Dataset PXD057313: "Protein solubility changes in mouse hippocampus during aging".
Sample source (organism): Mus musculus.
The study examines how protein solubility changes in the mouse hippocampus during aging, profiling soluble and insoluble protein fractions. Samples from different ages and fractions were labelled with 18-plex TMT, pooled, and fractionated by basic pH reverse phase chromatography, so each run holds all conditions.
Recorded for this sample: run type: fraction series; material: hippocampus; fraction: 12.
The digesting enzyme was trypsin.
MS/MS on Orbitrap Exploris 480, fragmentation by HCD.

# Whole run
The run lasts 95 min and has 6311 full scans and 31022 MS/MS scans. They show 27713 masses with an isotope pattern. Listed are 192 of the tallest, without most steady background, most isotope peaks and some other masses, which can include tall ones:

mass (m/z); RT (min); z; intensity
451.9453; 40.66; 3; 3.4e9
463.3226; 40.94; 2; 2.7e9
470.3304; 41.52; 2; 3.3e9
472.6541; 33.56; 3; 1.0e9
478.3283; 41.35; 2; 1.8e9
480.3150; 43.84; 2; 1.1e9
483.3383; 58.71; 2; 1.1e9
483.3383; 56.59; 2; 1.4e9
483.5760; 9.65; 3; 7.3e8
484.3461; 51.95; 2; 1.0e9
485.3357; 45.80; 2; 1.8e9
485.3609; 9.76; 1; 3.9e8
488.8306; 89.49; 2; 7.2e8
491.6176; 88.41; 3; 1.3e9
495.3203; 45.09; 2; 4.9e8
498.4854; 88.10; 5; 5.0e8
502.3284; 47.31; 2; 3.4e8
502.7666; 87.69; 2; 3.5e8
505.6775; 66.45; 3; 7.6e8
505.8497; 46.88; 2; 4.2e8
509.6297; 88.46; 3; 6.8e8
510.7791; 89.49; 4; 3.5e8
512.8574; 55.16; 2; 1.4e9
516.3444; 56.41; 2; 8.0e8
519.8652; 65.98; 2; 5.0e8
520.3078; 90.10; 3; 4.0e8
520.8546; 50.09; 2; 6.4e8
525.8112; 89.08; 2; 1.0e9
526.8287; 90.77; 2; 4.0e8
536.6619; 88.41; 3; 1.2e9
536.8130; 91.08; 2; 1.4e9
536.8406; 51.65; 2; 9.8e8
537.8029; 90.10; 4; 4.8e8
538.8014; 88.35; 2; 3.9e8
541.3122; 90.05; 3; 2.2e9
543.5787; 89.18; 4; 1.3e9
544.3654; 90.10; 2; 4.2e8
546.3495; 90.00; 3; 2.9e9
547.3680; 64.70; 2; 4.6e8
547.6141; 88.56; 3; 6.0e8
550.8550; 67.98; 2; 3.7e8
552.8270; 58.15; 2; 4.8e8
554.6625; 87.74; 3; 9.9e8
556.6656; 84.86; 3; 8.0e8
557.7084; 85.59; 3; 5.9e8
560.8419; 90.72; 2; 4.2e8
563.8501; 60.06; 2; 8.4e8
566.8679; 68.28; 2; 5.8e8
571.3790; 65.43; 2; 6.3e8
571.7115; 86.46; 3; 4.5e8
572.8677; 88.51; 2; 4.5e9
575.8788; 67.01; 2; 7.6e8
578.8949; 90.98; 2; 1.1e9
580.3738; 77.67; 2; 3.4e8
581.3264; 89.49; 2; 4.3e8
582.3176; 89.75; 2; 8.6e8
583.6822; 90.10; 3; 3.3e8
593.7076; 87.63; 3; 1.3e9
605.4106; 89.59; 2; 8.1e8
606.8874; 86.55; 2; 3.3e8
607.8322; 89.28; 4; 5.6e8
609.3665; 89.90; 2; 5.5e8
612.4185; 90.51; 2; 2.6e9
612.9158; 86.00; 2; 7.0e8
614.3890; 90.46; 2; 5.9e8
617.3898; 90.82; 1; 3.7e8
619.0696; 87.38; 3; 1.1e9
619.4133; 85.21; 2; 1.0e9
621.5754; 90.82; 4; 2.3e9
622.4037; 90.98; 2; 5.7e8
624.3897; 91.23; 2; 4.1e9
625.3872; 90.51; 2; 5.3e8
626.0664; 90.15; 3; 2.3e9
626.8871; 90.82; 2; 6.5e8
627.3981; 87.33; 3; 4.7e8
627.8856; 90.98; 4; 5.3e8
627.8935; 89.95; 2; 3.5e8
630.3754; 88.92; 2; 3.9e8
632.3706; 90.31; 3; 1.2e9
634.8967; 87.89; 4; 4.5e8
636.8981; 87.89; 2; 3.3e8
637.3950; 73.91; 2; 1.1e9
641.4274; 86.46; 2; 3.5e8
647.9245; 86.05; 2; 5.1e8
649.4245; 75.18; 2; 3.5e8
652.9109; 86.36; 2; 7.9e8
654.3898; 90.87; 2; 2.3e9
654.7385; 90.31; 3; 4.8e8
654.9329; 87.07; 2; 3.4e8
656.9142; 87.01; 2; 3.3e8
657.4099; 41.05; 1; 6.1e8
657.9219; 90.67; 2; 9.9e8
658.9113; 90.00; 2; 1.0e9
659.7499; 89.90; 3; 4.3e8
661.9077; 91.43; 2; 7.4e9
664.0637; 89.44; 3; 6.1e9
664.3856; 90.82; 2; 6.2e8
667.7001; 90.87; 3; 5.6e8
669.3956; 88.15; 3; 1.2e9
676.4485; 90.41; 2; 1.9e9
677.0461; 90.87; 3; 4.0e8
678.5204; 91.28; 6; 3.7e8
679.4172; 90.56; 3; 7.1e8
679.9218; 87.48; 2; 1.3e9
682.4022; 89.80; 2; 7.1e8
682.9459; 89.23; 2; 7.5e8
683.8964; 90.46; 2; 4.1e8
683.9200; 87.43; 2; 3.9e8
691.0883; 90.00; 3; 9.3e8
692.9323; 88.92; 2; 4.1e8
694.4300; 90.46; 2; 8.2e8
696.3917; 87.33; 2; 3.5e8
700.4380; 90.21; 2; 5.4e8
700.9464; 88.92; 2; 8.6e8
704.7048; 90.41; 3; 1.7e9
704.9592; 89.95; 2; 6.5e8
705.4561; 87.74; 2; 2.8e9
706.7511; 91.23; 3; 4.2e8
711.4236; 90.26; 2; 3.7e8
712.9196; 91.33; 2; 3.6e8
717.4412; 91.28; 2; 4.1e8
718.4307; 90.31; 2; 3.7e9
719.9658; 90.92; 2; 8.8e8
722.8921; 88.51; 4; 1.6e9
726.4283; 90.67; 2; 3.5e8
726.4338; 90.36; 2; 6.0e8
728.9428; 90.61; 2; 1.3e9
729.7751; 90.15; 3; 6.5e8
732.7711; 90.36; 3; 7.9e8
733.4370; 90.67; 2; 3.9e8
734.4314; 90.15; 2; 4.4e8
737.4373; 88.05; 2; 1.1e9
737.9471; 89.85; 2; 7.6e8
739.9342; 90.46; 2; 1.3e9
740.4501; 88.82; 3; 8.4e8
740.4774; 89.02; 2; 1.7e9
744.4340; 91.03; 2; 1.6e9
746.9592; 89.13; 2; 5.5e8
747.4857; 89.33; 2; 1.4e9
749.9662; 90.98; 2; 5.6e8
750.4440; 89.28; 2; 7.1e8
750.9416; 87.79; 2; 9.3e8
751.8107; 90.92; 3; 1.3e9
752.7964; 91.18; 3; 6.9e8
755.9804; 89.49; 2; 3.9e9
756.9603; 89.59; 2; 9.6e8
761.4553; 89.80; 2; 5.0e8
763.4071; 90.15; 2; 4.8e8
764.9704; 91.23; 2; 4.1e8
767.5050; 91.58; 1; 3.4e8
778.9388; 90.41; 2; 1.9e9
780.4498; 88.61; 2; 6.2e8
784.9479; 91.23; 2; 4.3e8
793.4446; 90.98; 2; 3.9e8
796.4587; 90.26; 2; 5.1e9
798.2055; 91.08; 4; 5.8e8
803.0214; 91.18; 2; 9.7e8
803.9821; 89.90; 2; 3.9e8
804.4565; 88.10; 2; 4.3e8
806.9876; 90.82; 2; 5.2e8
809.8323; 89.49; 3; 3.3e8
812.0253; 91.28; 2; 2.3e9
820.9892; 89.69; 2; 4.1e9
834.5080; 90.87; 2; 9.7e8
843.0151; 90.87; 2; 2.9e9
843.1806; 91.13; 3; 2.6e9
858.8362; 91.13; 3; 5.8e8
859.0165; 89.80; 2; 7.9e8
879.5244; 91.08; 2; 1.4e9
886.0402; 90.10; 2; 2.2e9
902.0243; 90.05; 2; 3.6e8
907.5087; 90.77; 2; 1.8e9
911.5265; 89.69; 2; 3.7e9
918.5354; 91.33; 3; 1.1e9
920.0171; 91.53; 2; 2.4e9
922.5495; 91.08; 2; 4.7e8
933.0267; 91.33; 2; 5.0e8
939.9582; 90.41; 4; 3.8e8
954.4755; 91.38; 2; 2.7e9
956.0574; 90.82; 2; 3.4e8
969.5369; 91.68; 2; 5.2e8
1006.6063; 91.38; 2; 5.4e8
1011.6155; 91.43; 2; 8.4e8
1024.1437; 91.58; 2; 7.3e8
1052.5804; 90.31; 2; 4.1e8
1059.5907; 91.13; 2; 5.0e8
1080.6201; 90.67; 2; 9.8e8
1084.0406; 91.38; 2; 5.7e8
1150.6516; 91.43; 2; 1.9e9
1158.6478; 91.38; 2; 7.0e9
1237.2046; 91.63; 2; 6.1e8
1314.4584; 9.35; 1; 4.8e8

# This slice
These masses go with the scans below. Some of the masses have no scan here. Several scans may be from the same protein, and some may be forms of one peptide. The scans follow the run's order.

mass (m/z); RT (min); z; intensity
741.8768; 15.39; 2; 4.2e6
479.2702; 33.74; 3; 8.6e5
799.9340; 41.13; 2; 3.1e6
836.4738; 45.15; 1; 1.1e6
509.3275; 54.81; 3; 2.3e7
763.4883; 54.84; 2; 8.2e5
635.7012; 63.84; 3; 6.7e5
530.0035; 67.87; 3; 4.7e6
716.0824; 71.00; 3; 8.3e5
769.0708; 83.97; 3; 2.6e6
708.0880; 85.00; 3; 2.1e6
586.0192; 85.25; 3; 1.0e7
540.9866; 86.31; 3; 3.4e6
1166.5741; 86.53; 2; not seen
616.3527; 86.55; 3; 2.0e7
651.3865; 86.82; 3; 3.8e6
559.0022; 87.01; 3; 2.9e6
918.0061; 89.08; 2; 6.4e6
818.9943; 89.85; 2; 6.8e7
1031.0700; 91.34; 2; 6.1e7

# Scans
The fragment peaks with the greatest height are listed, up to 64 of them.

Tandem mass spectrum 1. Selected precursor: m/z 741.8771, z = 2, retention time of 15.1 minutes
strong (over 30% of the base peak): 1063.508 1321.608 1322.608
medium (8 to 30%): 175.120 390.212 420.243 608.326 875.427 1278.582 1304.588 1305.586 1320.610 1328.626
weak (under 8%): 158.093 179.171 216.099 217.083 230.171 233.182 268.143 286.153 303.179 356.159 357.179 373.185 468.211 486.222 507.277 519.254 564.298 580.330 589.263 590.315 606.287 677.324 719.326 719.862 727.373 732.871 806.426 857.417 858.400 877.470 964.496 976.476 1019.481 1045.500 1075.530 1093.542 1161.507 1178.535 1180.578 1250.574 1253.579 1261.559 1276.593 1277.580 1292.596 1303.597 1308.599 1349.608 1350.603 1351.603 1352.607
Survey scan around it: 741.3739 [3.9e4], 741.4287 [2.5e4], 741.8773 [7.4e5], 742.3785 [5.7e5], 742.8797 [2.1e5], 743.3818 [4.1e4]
Possible identities:
  (+304.21)-DSTPTASESQR (confidence 99%)
Source protein: Protein bassoon (Bsn, O88737)
Assigned peaks: 175.120 y1, 303.179 y2, 390.212 y3, 519.254 y4, 606.287 y5, 677.324 y6, 875.427 y8, 976.476 y9, 1063.508 y10, 420.243 b1, 507.277 b2, 608.326 b3, 806.426 b5, 877.470 b6, 964.496 b7, 1093.542 b8, 1180.578 b9, 158.093 y1-17, 286.153 y2-17, 373.185 y3-17, 589.263 y5-17, 857.417 y8-18, 858.400 y8-17, 1045.500 y10-18, 590.315 b3-18, 1075.530 b8-18, 580.330 a3, 732.871 p-18(2+), 216.099 int. SQ, 217.083 int. SE, 357.179 int. PTAS, 486.222 int. PTASE

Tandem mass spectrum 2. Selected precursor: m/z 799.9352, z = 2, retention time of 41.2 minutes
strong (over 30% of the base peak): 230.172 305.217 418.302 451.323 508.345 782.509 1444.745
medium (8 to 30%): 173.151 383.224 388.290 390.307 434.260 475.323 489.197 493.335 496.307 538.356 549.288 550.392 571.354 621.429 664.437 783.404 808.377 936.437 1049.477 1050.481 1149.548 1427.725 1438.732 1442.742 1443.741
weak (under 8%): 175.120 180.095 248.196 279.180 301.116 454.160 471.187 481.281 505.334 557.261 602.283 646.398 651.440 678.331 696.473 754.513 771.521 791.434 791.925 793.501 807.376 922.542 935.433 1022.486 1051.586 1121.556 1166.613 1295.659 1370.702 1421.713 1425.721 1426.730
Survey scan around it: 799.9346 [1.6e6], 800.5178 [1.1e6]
Possible identities:
  (+304.21)-EDEEQNVK(+304.21) (confidence 90%)
Source protein: Coiled-coil domain-containing protein 93 (Ccdc93, Q7TQK5)
Assigned peaks: 451.323 y1, 550.392 y2, 664.437 y3, 434.260 b1, 549.288 b2, 678.331 b3, 807.376 b4, 935.433 b5, 1049.477 b6, 305.217 intact tag

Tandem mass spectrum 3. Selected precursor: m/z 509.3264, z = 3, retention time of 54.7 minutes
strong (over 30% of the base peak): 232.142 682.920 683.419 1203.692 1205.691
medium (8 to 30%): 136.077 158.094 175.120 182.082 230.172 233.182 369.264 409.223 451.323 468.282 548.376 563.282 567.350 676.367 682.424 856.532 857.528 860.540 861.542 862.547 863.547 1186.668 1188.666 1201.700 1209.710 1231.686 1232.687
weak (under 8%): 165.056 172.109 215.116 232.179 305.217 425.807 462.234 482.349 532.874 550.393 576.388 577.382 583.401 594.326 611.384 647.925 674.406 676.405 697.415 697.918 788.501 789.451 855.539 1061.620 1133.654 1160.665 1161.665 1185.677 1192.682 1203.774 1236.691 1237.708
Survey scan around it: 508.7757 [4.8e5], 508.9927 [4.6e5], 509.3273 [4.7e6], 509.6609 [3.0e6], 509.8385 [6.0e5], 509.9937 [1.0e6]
Possible identities:
  (+304.21)-K(+304.21)ILTTEGR (confidence 99%)
Source protein: ATP-dependent RNA helicase A (Dhx9, O70133)
Assigned peaks: 175.120 y1, 232.142 y2, 462.234 y4, 563.282 y5, 676.367 y6, 789.451 y7, 369.264 b1(2+), 425.807 b2(2+), 482.349 b3(2+), 532.874 b4(2+), 583.401 b5(2+), 647.925 b6(2+), 158.094 y1-17, 215.116 y2-17, 305.217 intact tag

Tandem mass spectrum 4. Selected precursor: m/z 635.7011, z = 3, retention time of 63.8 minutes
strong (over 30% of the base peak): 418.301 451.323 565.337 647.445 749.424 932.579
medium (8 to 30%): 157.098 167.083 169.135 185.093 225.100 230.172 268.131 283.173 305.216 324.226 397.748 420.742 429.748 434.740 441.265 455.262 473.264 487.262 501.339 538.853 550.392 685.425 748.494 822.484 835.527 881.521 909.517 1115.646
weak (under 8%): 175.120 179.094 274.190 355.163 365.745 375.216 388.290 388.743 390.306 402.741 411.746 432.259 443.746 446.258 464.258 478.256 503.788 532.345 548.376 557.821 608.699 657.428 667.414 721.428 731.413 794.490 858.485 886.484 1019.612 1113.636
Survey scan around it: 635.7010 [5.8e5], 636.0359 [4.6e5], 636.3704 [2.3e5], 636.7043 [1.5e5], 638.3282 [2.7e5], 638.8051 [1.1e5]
Possible identities:
  (+304.21)-LM(+15.99)PSHSPSTPVK(+304.21) (confidence 99%)
Source protein: Uncharacterized protein (2310061I04Rik, Q3UM69)
Assigned peaks: 451.323 y1, 550.392 y2, 647.445 y3, 324.226 y3(2+), 748.494 y4, 835.527 y5, 932.579 y6, 1019.612 y7, 418.301 b1, 565.337 b2, 749.424 b4, 886.484 b5, 443.746 b5(2+), 487.262 b6(2+), 365.745 y4-18(2+), 501.339 b2-64, 685.425 b4-64, 731.413 b4-18, 822.484 b5-64, 434.740 b5-18(2+), 909.517 b6-64, 478.256 b6-18(2+), 390.306 a1, 721.428 a4, 858.485 a5, 157.098 int. PS-28, 167.083 int. PS-18, 185.093 int. PS, 225.100 int. SH, 305.216 intact tag

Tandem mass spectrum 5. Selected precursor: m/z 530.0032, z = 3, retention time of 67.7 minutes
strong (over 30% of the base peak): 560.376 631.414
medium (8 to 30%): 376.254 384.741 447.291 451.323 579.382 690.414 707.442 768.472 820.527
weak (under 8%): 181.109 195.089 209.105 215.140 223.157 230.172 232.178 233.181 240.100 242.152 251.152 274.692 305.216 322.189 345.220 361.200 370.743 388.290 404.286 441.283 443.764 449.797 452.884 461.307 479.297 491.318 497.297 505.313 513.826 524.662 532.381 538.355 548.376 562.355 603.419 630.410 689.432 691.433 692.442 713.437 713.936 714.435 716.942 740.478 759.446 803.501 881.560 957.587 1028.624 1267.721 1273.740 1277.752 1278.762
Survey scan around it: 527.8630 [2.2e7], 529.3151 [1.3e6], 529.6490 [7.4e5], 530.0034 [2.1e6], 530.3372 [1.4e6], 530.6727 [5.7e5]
Possible identities:
  (+304.21)-AAIAHLQQK(+304.21) (confidence 99%)
Source protein: Transmembrane and coiled-coil domains protein 1 (Tmcc1, Q69ZZ6)
Assigned peaks: 451.323 y1, 579.382 y2, 707.442 y3, 820.527 y4, 957.587 y5, 479.297 y5(2+), 1028.624 y6, 376.254 b1, 447.291 b2, 560.376 b3, 631.414 b4, 768.472 b5, 384.741 b5(2+), 881.560 b6, 441.283 b6(2+), 505.313 b7(2+), 562.355 y2-17, 689.432 y3-18, 690.414 y3-17, 803.501 y4-17, 532.381 a3, 603.419 a4, 740.478 a5, 181.109 int. AH-28, 209.105 int. AH, 223.157 int. HL-28, 242.152 int. LQ, 251.152 int. HL, 322.189 int. IAH, 305.216 intact tag

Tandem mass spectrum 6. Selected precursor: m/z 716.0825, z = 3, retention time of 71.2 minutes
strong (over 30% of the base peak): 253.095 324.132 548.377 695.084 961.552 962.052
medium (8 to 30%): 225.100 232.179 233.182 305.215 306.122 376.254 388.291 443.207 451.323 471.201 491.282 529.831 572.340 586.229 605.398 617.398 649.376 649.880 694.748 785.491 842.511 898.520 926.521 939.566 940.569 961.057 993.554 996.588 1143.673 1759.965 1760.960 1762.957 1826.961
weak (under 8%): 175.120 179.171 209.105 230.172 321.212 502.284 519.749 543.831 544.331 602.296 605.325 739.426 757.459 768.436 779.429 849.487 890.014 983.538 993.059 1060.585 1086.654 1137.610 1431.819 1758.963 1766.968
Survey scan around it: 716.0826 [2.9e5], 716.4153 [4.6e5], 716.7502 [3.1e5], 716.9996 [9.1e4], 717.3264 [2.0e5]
Possible identities:
  (+304.21)-ADK(+304.21)YGPGPM(+15.99)GPK(+304.21) (confidence 99%)
Source protein: Protein bassoon (Bsn, O88737)
Assigned peaks: 451.323 y1, 548.377 y2, 605.398 y3, 849.487 y5, 502.284 y7(2+), 1060.585 y8, 376.254 b1, 491.282 b2, 1086.654 b4, 543.831 b4(2+), 1143.673 b5, 572.340 b5(2+), 649.376 b7(2+), 785.491 y5-64, 842.511 y6-64, 939.566 y7-64, 996.588 y8-64, 694.748 p-64(3+), 305.215 intact tag, 544.331 b4(2+) M+1, 649.880 b7(2+) M+1, 940.569 y7-64 M+1

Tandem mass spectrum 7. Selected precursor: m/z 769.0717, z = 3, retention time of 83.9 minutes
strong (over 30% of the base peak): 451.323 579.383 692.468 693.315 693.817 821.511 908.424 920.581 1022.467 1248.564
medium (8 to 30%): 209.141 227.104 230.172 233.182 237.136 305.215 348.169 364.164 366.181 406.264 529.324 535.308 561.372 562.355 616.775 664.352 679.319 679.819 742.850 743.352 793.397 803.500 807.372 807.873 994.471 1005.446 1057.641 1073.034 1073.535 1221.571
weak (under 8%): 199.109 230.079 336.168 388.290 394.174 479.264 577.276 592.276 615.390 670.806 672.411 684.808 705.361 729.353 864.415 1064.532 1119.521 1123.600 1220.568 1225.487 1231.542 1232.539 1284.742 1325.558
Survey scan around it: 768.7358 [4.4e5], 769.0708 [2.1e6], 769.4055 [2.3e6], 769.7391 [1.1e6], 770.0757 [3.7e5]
Possible identities:
  (+304.21)-TEEEDNPEHVEIQK(+304.21) (confidence 99%)
Source protein: U3 small nucleolar ribonucleoprotein protein MPP10 (Mphosph10, Q810V0)
Assigned peaks: 451.323 y1, 579.383 y2, 692.468 y3, 821.511 y4, 920.581 y5, 1057.641 y6, 529.324 y6(2+), 406.264 b1, 535.308 b2, 664.352 b3, 793.397 b4, 908.424 b5, 1022.467 b6, 1119.521 b7, 1248.564 b8, 693.315 b9(2+), 742.850 b10(2+), 807.372 b11(2+), 561.372 y2-18, 562.355 y2-17, 803.500 y4-18, 1005.446 b6-17, 1231.542 b8-17, 684.808 b9-17(2+), 994.471 a6, 1220.568 a8, 199.109 int. PE-28, 209.141 int. HV-28, 227.104 int. PE, 230.079 int. DN, 237.136 int. HV, 348.169 int. EHV-18, 364.164 int. PEH, 366.181 int. EHV, 479.264 int. HVEI, 592.276 int. PEHVE, 705.361 int. PEHVEI, 305.215 intact tag, 693.817 b9(2+) M+1, 743.352 b10(2+) M+1, 807.873 b11(2+) M+1, 1221.571 a8 M+1, 1232.539 b8-17 M+1

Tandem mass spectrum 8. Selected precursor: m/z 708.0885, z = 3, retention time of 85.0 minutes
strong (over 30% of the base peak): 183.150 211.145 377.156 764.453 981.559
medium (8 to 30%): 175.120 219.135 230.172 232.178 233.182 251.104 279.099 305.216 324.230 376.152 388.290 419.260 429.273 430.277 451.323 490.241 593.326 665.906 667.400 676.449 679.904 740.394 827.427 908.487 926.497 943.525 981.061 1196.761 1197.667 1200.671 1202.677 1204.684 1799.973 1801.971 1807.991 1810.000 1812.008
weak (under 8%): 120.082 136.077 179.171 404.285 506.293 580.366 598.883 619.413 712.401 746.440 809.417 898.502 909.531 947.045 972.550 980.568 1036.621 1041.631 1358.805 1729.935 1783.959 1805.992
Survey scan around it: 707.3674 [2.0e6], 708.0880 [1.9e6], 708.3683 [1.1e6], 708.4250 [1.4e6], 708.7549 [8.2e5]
Possible identities:
  (+304.21)-NSSFSVK(+304.21)PSEK(+304.21) (confidence 99%)
Source protein: DENN domain containing 4A (Dennd4a, E9Q8V6)
Assigned peaks: 451.323 y1, 580.366 y2, 667.400 y3, 764.453 y4, 1196.761 y5, 598.883 y5(2+), 419.260 b1, 506.293 b2, 593.326 b3, 740.394 b4, 827.427 b5, 926.497 b6, 1358.805 b7, 679.904 b7(2+), 746.440 y4-18, 809.417 b5-18, 908.487 b6-18, 712.401 a4, 898.502 a6, 619.413 int. SVK(+304.21), 120.082 Imm-F, 305.216 intact tag

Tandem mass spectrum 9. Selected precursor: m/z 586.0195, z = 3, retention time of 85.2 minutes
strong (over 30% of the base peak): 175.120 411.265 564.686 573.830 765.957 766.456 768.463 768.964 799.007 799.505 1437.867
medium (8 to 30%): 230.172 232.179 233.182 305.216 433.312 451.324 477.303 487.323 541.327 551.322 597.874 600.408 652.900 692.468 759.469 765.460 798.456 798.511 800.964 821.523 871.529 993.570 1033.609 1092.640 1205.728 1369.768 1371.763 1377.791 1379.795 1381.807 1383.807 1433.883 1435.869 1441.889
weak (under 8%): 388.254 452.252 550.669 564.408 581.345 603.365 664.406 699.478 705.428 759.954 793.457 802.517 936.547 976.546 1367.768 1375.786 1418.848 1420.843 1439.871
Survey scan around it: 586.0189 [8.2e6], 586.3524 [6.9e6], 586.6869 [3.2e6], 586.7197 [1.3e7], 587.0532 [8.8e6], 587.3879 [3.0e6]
Possible identities:
  (+304.21)-M(+15.99)VLVGDVK(+304.21)DR (confidence 99%)
Source protein: Ribose-phosphate pyrophosphokinase 1 (Prps1, Q9D7G0) (or a close relative)
Assigned peaks: 175.120 y1, 821.523 y4, 411.265 y4(2+), 936.547 y5, 993.570 y6, 1092.640 y7, 1205.728 y8, 603.365 y8(2+), 652.900 y9(2+), 452.252 b1, 551.322 b2, 664.406 b3, 705.428 y3-17, 976.546 y6-17, 487.323 b2-64, 600.408 b3-64, 699.478 b4-64, 871.529 b6-64, 564.686 p-64(3+), 305.216 intact tag

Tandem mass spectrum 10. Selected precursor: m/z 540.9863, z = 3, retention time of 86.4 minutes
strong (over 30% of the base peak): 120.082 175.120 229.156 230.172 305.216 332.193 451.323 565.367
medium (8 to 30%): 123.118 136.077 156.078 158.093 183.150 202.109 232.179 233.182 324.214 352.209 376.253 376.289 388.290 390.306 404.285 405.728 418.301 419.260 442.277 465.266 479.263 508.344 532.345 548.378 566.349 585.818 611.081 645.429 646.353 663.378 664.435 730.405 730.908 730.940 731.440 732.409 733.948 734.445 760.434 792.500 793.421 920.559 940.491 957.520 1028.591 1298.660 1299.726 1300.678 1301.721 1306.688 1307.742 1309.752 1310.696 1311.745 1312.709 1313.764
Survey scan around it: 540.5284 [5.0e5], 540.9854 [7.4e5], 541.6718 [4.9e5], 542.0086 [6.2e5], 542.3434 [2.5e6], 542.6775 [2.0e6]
Possible identities:
  (+304.21)-RSDFFVNK(+304.21) (confidence 99%)
Source protein: Probable E3 ubiquitin-protein ligase HERC4 (Herc4, Q6PAV2)
Assigned peaks: 451.323 y1, 565.367 y2, 664.435 y3, 663.378 b3, 332.193 b3(2+), 405.728 b4(2+), 957.520 b5, 479.263 b5(2+), 585.818 b7(2+), 646.353 b3-17, 793.421 b4-17, 940.491 b5-17, 120.082 Imm-F, 305.216 intact tag

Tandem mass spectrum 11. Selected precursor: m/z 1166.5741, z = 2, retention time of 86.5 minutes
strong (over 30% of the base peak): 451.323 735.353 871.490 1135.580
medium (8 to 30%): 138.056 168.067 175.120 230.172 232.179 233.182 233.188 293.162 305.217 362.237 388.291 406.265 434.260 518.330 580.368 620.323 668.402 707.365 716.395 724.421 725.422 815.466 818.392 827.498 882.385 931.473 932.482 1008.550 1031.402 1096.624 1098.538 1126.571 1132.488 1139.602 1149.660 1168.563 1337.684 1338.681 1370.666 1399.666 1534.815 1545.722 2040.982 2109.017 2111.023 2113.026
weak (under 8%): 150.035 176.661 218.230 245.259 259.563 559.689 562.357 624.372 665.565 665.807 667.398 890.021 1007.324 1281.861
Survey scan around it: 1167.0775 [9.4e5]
Possible identities:
  (+304.21)-EGEDM(+15.99)IAEEHFGSEK(+304.21) (confidence 99%)
Source protein: Spectrin beta chain, non-erythrocytic 1 (Sptbn1, Q62261)
Assigned peaks: 451.323 y1, 580.368 y2, 667.398 y3, 724.421 y4, 871.490 y5, 1008.550 y6, 1337.684 y9, 434.260 b1, 620.323 b3, 735.353 b4, 882.385 b5, 562.357 y2-18, 818.392 b5-64, 931.473 b6-64, 406.265 a1, 305.217 intact tag, 1338.681 y9 M+1

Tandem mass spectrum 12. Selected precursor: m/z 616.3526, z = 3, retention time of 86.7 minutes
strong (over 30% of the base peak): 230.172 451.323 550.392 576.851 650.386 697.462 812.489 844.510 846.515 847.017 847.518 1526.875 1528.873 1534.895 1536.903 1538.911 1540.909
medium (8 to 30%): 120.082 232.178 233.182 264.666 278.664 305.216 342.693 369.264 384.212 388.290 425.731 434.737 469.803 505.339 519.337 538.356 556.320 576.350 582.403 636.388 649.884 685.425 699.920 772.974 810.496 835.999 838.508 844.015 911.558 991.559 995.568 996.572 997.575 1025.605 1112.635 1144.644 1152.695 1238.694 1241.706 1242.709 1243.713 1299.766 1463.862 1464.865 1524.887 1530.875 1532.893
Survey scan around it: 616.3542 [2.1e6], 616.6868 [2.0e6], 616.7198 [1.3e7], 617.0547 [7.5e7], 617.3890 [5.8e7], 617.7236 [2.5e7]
Possible identities:
  (+304.21)-GGHAGTTYIFSK(+304.21) (confidence 90%)
Source protein: Neurexin-1-beta (Nrxn1, P0DI97)
Assigned peaks: 451.323 y1, 538.356 y2, 685.425 y3, 556.320 b3, 278.664 b3(2+), 342.693 b5(2+), 384.212 b6-18(2+), 434.737 b7-18(2+), 120.082 Imm-F, 305.216 intact tag

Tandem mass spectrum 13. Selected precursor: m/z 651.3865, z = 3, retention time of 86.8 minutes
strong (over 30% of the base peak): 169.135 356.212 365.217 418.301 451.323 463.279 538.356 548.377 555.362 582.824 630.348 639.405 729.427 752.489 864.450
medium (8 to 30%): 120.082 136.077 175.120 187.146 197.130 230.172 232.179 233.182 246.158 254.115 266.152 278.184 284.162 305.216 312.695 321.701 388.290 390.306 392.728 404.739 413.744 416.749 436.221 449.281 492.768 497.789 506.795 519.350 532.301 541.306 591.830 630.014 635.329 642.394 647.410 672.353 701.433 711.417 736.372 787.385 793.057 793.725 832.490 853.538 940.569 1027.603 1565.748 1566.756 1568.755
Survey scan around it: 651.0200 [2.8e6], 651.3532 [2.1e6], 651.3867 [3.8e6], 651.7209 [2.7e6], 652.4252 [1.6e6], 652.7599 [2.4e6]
Possible identities:
  (+304.21)-LHSSPVSSTLTSK(+304.21) (confidence 99%)
Source protein: Protein bassoon (Bsn, O88737)
Assigned peaks: 451.323 y1, 538.356 y2, 639.405 y3, 752.489 y4, 853.538 y5, 940.569 y6, 1027.603 y7, 418.301 b1, 555.362 b2, 278.184 b2(2+), 642.394 b3, 321.701 b3(2+), 729.427 b4, 365.217 b4(2+), 413.744 b5(2+), 463.279 b6(2+), 506.795 b7(2+), 312.695 b3-18(2+), 711.417 b4-18, 356.212 b4-18(2+), 404.739 b5-18(2+), 497.789 b7-18(2+), 541.306 b8-18(2+), 591.830 b9-18(2+), 390.306 a1, 701.433 a4, 169.135 int. PV-28, 197.130 int. PV, 266.152 int. SPV-18, 284.162 int. SPV, 305.216 intact tag

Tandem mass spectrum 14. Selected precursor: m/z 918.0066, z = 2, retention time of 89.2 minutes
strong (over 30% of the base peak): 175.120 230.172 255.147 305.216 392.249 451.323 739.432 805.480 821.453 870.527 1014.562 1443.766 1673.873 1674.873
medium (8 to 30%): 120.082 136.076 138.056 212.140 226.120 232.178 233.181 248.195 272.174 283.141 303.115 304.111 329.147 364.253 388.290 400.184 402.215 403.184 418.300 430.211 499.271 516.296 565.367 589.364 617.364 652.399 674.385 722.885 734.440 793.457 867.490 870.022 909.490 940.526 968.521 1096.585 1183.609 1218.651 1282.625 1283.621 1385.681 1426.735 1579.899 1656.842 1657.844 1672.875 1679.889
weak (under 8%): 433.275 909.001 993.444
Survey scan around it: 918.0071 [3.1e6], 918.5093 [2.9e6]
Possible identities:
  (+304.21)-SPQGFFQSSNK(+304.21) (confidence 99%)
Source protein: Transcriptional repressor NF-X1 (Nfx1, B1AY10)
Assigned peaks: 451.323 y1, 565.367 y2, 652.399 y3, 739.432 y4, 867.490 y5, 1014.562 y6, 1218.651 y8, 1443.766 y10, 392.249 b1, 617.364 b3, 674.385 b4, 821.453 b5, 968.521 b6, 1096.585 b7, 1183.609 b8, 499.271 y6-17(2+), 1426.735 y10-17, 364.253 a1, 589.364 a3, 793.457 a5, 940.526 a6, 909.001 p-18(2+), 909.490 p-17(2+), 226.120 int. PQ, 283.141 int. PQG, 430.211 int. PQGF, 120.082 Imm-F, 305.216 intact tag

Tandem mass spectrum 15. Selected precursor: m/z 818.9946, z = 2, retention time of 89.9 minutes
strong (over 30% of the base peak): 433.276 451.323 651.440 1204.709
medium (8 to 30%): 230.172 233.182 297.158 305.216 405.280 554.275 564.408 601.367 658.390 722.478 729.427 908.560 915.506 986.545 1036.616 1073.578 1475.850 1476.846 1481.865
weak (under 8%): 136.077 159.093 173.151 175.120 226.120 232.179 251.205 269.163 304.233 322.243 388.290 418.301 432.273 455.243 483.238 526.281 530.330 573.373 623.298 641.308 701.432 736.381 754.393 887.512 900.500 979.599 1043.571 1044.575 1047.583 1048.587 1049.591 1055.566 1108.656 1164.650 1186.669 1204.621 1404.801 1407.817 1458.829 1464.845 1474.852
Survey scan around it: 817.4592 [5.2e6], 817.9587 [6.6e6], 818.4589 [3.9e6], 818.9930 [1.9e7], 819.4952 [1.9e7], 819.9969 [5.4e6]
Possible identities:
  (+304.21)-QPAGAWASIK(+304.21) (confidence 99%)
Source protein: A-kinase anchor protein 5 (Akap5, D3YVF0)
Assigned peaks: 451.323 y1, 564.408 y2, 651.440 y3, 722.478 y4, 908.560 y5, 979.599 y6, 1036.616 y7, 1204.709 y9, 433.276 b1, 530.330 b2, 601.367 b3, 658.390 b4, 729.427 b5, 915.506 b6, 986.545 b7, 1073.578 b8, 1186.669 b9, 1055.566 b8-18, 405.280 a1, 573.373 a3, 701.432 a5, 887.512 a6, 226.120 int. PAG, 297.158 int. PAGA, 483.238 int. PAGAW, 554.275 int. PAGAWA, 159.093 Imm-W, 305.216 intact tag

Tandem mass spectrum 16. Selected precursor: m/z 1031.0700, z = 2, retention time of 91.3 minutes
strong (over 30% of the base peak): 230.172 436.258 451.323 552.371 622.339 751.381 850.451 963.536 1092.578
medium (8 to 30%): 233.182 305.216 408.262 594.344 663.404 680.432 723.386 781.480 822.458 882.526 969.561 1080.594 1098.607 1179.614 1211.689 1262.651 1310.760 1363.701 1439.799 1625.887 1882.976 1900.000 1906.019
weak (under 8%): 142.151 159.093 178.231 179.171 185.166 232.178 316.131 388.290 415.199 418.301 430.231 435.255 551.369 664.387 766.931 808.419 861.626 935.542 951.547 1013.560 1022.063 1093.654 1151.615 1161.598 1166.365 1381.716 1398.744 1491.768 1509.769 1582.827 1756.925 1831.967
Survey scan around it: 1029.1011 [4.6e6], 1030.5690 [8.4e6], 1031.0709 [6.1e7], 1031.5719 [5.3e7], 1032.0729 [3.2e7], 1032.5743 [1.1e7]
Possible identities:
  (+304.21)-MWEVLESTTQTK(+304.21) (confidence 99%)
Source protein: Spectrin beta chain, non-erythrocytic 1 (Sptbn1, Q62261)
Assigned peaks: 451.323 y1, 552.371 y2, 680.432 y3, 781.480 y4, 882.526 y5, 969.561 y6, 1098.607 y7, 1211.689 y8, 1310.760 y9, 1439.799 y10, 1625.887 y11, 436.258 b1, 622.339 b2, 751.381 b3, 850.451 b4, 963.536 b5, 1092.578 b6, 1179.614 b7, 1381.716 b9, 1509.769 b10, 663.404 y3-17, 951.547 y6-18, 1080.594 y7-18, 1161.598 b7-18, 1262.651 b8-18, 1363.701 b9-18, 1491.768 b10-18, 408.262 a1, 594.344 a2, 723.386 a3, 822.458 a4, 935.542 a5, 1151.615 a7, 1022.063 p-18(2+), 316.131 int. WE, 415.199 int. WEV, 159.093 Imm-W, 305.216 intact tag

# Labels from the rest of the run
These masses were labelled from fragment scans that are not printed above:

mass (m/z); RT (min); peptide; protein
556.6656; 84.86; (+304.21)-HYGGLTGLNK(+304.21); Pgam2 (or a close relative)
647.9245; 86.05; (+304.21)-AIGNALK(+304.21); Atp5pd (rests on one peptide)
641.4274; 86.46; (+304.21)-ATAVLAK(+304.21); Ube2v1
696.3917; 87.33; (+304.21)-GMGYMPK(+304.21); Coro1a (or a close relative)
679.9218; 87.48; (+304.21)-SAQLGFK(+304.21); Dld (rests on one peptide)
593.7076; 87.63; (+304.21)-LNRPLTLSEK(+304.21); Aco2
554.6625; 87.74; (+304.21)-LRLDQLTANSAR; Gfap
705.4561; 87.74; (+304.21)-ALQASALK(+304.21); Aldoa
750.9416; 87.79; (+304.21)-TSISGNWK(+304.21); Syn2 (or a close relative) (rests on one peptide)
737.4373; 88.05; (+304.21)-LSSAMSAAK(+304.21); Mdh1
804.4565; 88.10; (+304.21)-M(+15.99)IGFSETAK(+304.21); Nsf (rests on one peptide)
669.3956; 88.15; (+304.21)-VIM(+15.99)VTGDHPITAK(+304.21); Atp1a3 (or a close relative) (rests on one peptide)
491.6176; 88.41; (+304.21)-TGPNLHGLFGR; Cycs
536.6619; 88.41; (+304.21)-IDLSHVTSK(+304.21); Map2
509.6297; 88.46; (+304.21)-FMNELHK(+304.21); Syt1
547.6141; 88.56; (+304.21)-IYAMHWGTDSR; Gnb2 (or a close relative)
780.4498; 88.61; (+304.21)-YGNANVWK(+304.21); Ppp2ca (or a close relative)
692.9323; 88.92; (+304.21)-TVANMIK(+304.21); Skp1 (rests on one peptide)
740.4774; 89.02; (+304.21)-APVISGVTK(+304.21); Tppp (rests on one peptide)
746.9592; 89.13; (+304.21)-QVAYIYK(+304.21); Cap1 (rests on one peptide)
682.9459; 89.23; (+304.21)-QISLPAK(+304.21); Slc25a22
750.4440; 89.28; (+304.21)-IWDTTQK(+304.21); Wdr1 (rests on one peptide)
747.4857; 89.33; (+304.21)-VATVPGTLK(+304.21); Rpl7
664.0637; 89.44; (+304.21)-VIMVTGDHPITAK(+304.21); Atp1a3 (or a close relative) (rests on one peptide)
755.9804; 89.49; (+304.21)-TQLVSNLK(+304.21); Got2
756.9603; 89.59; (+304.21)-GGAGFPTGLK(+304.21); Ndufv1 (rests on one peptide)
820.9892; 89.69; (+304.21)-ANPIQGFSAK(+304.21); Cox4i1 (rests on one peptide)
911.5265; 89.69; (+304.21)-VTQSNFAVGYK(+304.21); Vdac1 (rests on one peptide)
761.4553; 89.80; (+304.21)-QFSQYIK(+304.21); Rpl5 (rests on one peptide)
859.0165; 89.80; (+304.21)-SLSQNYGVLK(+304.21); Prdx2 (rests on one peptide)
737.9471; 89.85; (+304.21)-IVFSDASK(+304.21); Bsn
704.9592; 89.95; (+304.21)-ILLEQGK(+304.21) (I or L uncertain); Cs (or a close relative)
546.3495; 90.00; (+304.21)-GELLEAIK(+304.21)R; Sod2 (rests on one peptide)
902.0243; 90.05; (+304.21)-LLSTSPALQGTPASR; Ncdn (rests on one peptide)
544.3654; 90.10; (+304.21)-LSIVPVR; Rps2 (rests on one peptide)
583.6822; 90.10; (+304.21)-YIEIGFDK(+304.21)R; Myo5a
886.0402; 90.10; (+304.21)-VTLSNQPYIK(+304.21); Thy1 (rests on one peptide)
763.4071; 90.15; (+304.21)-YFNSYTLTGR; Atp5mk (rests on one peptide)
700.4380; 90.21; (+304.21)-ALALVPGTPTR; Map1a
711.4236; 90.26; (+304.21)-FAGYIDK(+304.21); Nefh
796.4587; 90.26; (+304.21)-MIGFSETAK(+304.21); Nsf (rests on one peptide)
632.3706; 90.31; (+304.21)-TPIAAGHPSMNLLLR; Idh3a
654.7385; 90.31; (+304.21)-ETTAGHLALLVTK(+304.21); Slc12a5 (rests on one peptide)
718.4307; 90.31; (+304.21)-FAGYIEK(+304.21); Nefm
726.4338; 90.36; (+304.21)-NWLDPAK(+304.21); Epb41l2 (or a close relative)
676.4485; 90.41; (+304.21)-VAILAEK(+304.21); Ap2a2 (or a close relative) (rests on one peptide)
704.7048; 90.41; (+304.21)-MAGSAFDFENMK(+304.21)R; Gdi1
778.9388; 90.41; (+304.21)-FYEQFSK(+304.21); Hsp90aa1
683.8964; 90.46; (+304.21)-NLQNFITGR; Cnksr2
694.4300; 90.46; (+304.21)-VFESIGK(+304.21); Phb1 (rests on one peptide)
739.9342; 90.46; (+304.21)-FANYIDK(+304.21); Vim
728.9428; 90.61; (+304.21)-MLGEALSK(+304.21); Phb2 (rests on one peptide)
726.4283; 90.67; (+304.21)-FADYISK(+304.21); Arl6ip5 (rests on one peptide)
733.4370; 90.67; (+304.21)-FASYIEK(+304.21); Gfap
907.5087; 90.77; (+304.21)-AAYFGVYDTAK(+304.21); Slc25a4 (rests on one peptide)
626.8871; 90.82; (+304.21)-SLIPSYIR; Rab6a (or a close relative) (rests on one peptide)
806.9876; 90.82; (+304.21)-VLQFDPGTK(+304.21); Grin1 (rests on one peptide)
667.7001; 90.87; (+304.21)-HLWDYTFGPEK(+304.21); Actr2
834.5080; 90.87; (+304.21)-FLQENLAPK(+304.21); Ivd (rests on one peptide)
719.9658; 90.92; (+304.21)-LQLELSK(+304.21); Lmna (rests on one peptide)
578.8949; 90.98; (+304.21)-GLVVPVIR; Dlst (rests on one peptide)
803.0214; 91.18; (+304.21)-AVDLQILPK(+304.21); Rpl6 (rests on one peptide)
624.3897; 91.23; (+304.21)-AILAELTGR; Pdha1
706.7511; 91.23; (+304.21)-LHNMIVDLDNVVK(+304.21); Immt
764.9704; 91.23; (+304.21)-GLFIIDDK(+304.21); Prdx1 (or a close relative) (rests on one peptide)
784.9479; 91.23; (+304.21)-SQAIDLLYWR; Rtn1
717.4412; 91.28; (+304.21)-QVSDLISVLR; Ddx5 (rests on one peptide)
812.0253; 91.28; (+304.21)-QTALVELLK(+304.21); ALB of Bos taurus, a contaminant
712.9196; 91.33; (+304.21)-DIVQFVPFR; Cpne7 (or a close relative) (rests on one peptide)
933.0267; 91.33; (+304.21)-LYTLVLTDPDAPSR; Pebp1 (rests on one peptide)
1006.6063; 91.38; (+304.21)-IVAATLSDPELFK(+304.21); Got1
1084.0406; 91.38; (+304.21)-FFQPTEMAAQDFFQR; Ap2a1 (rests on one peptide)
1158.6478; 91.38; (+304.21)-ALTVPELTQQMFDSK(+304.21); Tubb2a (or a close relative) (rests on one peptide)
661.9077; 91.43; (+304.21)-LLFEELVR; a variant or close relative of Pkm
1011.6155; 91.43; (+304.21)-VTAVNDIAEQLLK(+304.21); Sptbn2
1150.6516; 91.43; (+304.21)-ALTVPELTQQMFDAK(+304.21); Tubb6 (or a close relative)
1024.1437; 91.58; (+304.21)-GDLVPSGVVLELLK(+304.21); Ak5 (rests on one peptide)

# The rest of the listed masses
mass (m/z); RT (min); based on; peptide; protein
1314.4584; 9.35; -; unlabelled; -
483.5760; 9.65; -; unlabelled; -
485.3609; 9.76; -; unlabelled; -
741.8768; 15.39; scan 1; (+304.21)-DSTPTASESQR; Bsn
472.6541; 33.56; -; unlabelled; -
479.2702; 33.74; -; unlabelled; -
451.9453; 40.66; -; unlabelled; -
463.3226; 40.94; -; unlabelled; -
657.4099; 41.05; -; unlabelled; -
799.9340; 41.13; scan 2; (+304.21)-EDEEQNVK(+304.21); Ccdc93
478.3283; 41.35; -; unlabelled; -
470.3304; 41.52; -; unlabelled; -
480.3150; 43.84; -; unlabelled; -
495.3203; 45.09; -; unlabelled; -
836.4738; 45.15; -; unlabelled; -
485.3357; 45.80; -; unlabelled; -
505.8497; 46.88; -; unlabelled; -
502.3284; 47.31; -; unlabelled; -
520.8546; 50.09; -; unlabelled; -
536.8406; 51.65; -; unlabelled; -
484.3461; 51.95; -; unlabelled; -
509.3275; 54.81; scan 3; (+304.21)-K(+304.21)ILTTEGR; Dhx9
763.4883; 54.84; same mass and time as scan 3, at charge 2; (+304.21)-K(+304.21)ILTTEGR; Dhx9
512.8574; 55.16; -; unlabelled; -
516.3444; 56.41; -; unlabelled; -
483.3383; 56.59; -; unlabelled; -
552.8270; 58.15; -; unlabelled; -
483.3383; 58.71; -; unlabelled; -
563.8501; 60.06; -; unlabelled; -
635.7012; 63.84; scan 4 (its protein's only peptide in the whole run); (+304.21)-LM(+15.99)PSHSPSTPVK(+304.21); Uncharacterized protein (Q3UM69) (rests on one peptide)
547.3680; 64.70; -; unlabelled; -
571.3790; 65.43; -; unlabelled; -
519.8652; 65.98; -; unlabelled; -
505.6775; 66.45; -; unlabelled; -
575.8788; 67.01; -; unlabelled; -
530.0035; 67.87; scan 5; (+304.21)-AAIAHLQQK(+304.21); Tmcc1
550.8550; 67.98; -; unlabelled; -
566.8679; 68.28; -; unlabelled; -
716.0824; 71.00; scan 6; (+304.21)-ADK(+304.21)YGPGPM(+15.99)GPK(+304.21); Bsn
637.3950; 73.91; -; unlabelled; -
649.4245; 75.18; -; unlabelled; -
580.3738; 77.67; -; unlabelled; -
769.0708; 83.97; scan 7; (+304.21)-TEEEDNPEHVEIQK(+304.21); Mphosph10
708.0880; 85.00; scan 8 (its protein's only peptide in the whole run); (+304.21)-NSSFSVK(+304.21)PSEK(+304.21); Dennd4a (rests on one peptide)
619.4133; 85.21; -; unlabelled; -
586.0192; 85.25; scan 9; (+304.21)-M(+15.99)VLVGDVK(+304.21)DR; Prps1 (or a close relative)
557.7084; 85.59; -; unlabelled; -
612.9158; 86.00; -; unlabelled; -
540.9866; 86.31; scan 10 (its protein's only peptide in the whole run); (+304.21)-RSDFFVNK(+304.21); Herc4 (rests on one peptide)
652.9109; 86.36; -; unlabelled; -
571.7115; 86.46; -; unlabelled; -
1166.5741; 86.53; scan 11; (+304.21)-EGEDM(+15.99)IAEEHFGSEK(+304.21); Sptbn1
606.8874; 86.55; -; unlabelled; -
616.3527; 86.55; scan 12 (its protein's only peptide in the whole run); (+304.21)-GGHAGTTYIFSK(+304.21); Nrxn1 (rests on one peptide)
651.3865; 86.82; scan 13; (+304.21)-LHSSPVSSTLTSK(+304.21); Bsn
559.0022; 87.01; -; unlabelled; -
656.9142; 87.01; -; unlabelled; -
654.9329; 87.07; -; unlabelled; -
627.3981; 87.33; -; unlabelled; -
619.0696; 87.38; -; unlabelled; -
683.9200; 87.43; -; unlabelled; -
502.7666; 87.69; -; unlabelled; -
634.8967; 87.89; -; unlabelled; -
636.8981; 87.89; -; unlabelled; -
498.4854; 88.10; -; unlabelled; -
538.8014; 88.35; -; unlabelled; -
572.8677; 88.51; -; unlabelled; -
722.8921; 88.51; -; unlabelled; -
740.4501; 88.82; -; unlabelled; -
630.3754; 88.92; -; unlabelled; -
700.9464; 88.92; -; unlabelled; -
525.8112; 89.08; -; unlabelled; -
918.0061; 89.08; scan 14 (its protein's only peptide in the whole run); (+304.21)-SPQGFFQSSNK(+304.21); Nfx1 (rests on one peptide)
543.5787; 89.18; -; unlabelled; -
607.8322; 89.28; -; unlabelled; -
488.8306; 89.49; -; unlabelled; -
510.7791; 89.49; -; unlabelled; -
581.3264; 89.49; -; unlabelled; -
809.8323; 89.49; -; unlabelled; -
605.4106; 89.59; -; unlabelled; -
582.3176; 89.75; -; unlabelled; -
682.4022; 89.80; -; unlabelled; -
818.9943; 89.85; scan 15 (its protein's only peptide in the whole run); (+304.21)-QPAGAWASIK(+304.21); Akap5 (rests on one peptide)
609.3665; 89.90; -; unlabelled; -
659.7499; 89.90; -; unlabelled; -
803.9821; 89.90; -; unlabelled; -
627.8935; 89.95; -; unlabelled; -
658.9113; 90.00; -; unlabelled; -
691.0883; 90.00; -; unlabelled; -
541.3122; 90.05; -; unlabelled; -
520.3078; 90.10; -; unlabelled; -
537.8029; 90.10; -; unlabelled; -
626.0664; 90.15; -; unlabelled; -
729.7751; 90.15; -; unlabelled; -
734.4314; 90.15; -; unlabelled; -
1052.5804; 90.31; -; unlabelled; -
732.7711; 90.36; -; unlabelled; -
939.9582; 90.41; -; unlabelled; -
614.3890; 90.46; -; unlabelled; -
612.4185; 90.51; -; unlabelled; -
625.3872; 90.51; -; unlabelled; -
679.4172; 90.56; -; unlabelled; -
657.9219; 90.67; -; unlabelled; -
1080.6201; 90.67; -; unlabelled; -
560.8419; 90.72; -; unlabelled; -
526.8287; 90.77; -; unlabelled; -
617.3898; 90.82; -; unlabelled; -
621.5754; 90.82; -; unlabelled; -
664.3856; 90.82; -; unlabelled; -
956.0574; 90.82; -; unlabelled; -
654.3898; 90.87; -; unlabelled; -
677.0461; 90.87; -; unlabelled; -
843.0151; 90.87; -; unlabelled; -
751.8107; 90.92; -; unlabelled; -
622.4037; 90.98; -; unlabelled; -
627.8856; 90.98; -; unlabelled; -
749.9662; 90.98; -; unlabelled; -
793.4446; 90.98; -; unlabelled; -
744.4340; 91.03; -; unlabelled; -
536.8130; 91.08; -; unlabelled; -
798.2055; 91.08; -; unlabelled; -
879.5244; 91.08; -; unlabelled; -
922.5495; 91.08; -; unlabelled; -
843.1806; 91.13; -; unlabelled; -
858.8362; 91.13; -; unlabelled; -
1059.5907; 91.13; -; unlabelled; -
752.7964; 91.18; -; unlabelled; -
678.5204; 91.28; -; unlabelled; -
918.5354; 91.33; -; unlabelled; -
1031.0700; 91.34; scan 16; (+304.21)-MWEVLESTTQTK(+304.21); Sptbn1
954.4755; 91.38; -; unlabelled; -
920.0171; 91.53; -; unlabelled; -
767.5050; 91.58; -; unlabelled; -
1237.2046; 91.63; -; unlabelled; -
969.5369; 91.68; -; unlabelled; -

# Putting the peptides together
- Scans 1, 6 and 13: 3 peptides of Protein bassoon (Bsn, O88737). These scans cover residues 1367-1379, 3252-3262 and 3340-3351 of its 3942 residues.
- Scans 11 and 16: 2 peptides of Spectrin beta chain, non-erythrocytic 1 (Sptbn1, Q62261). These scans cover residues 700-714 and 1361-1372 of its 2363 residues.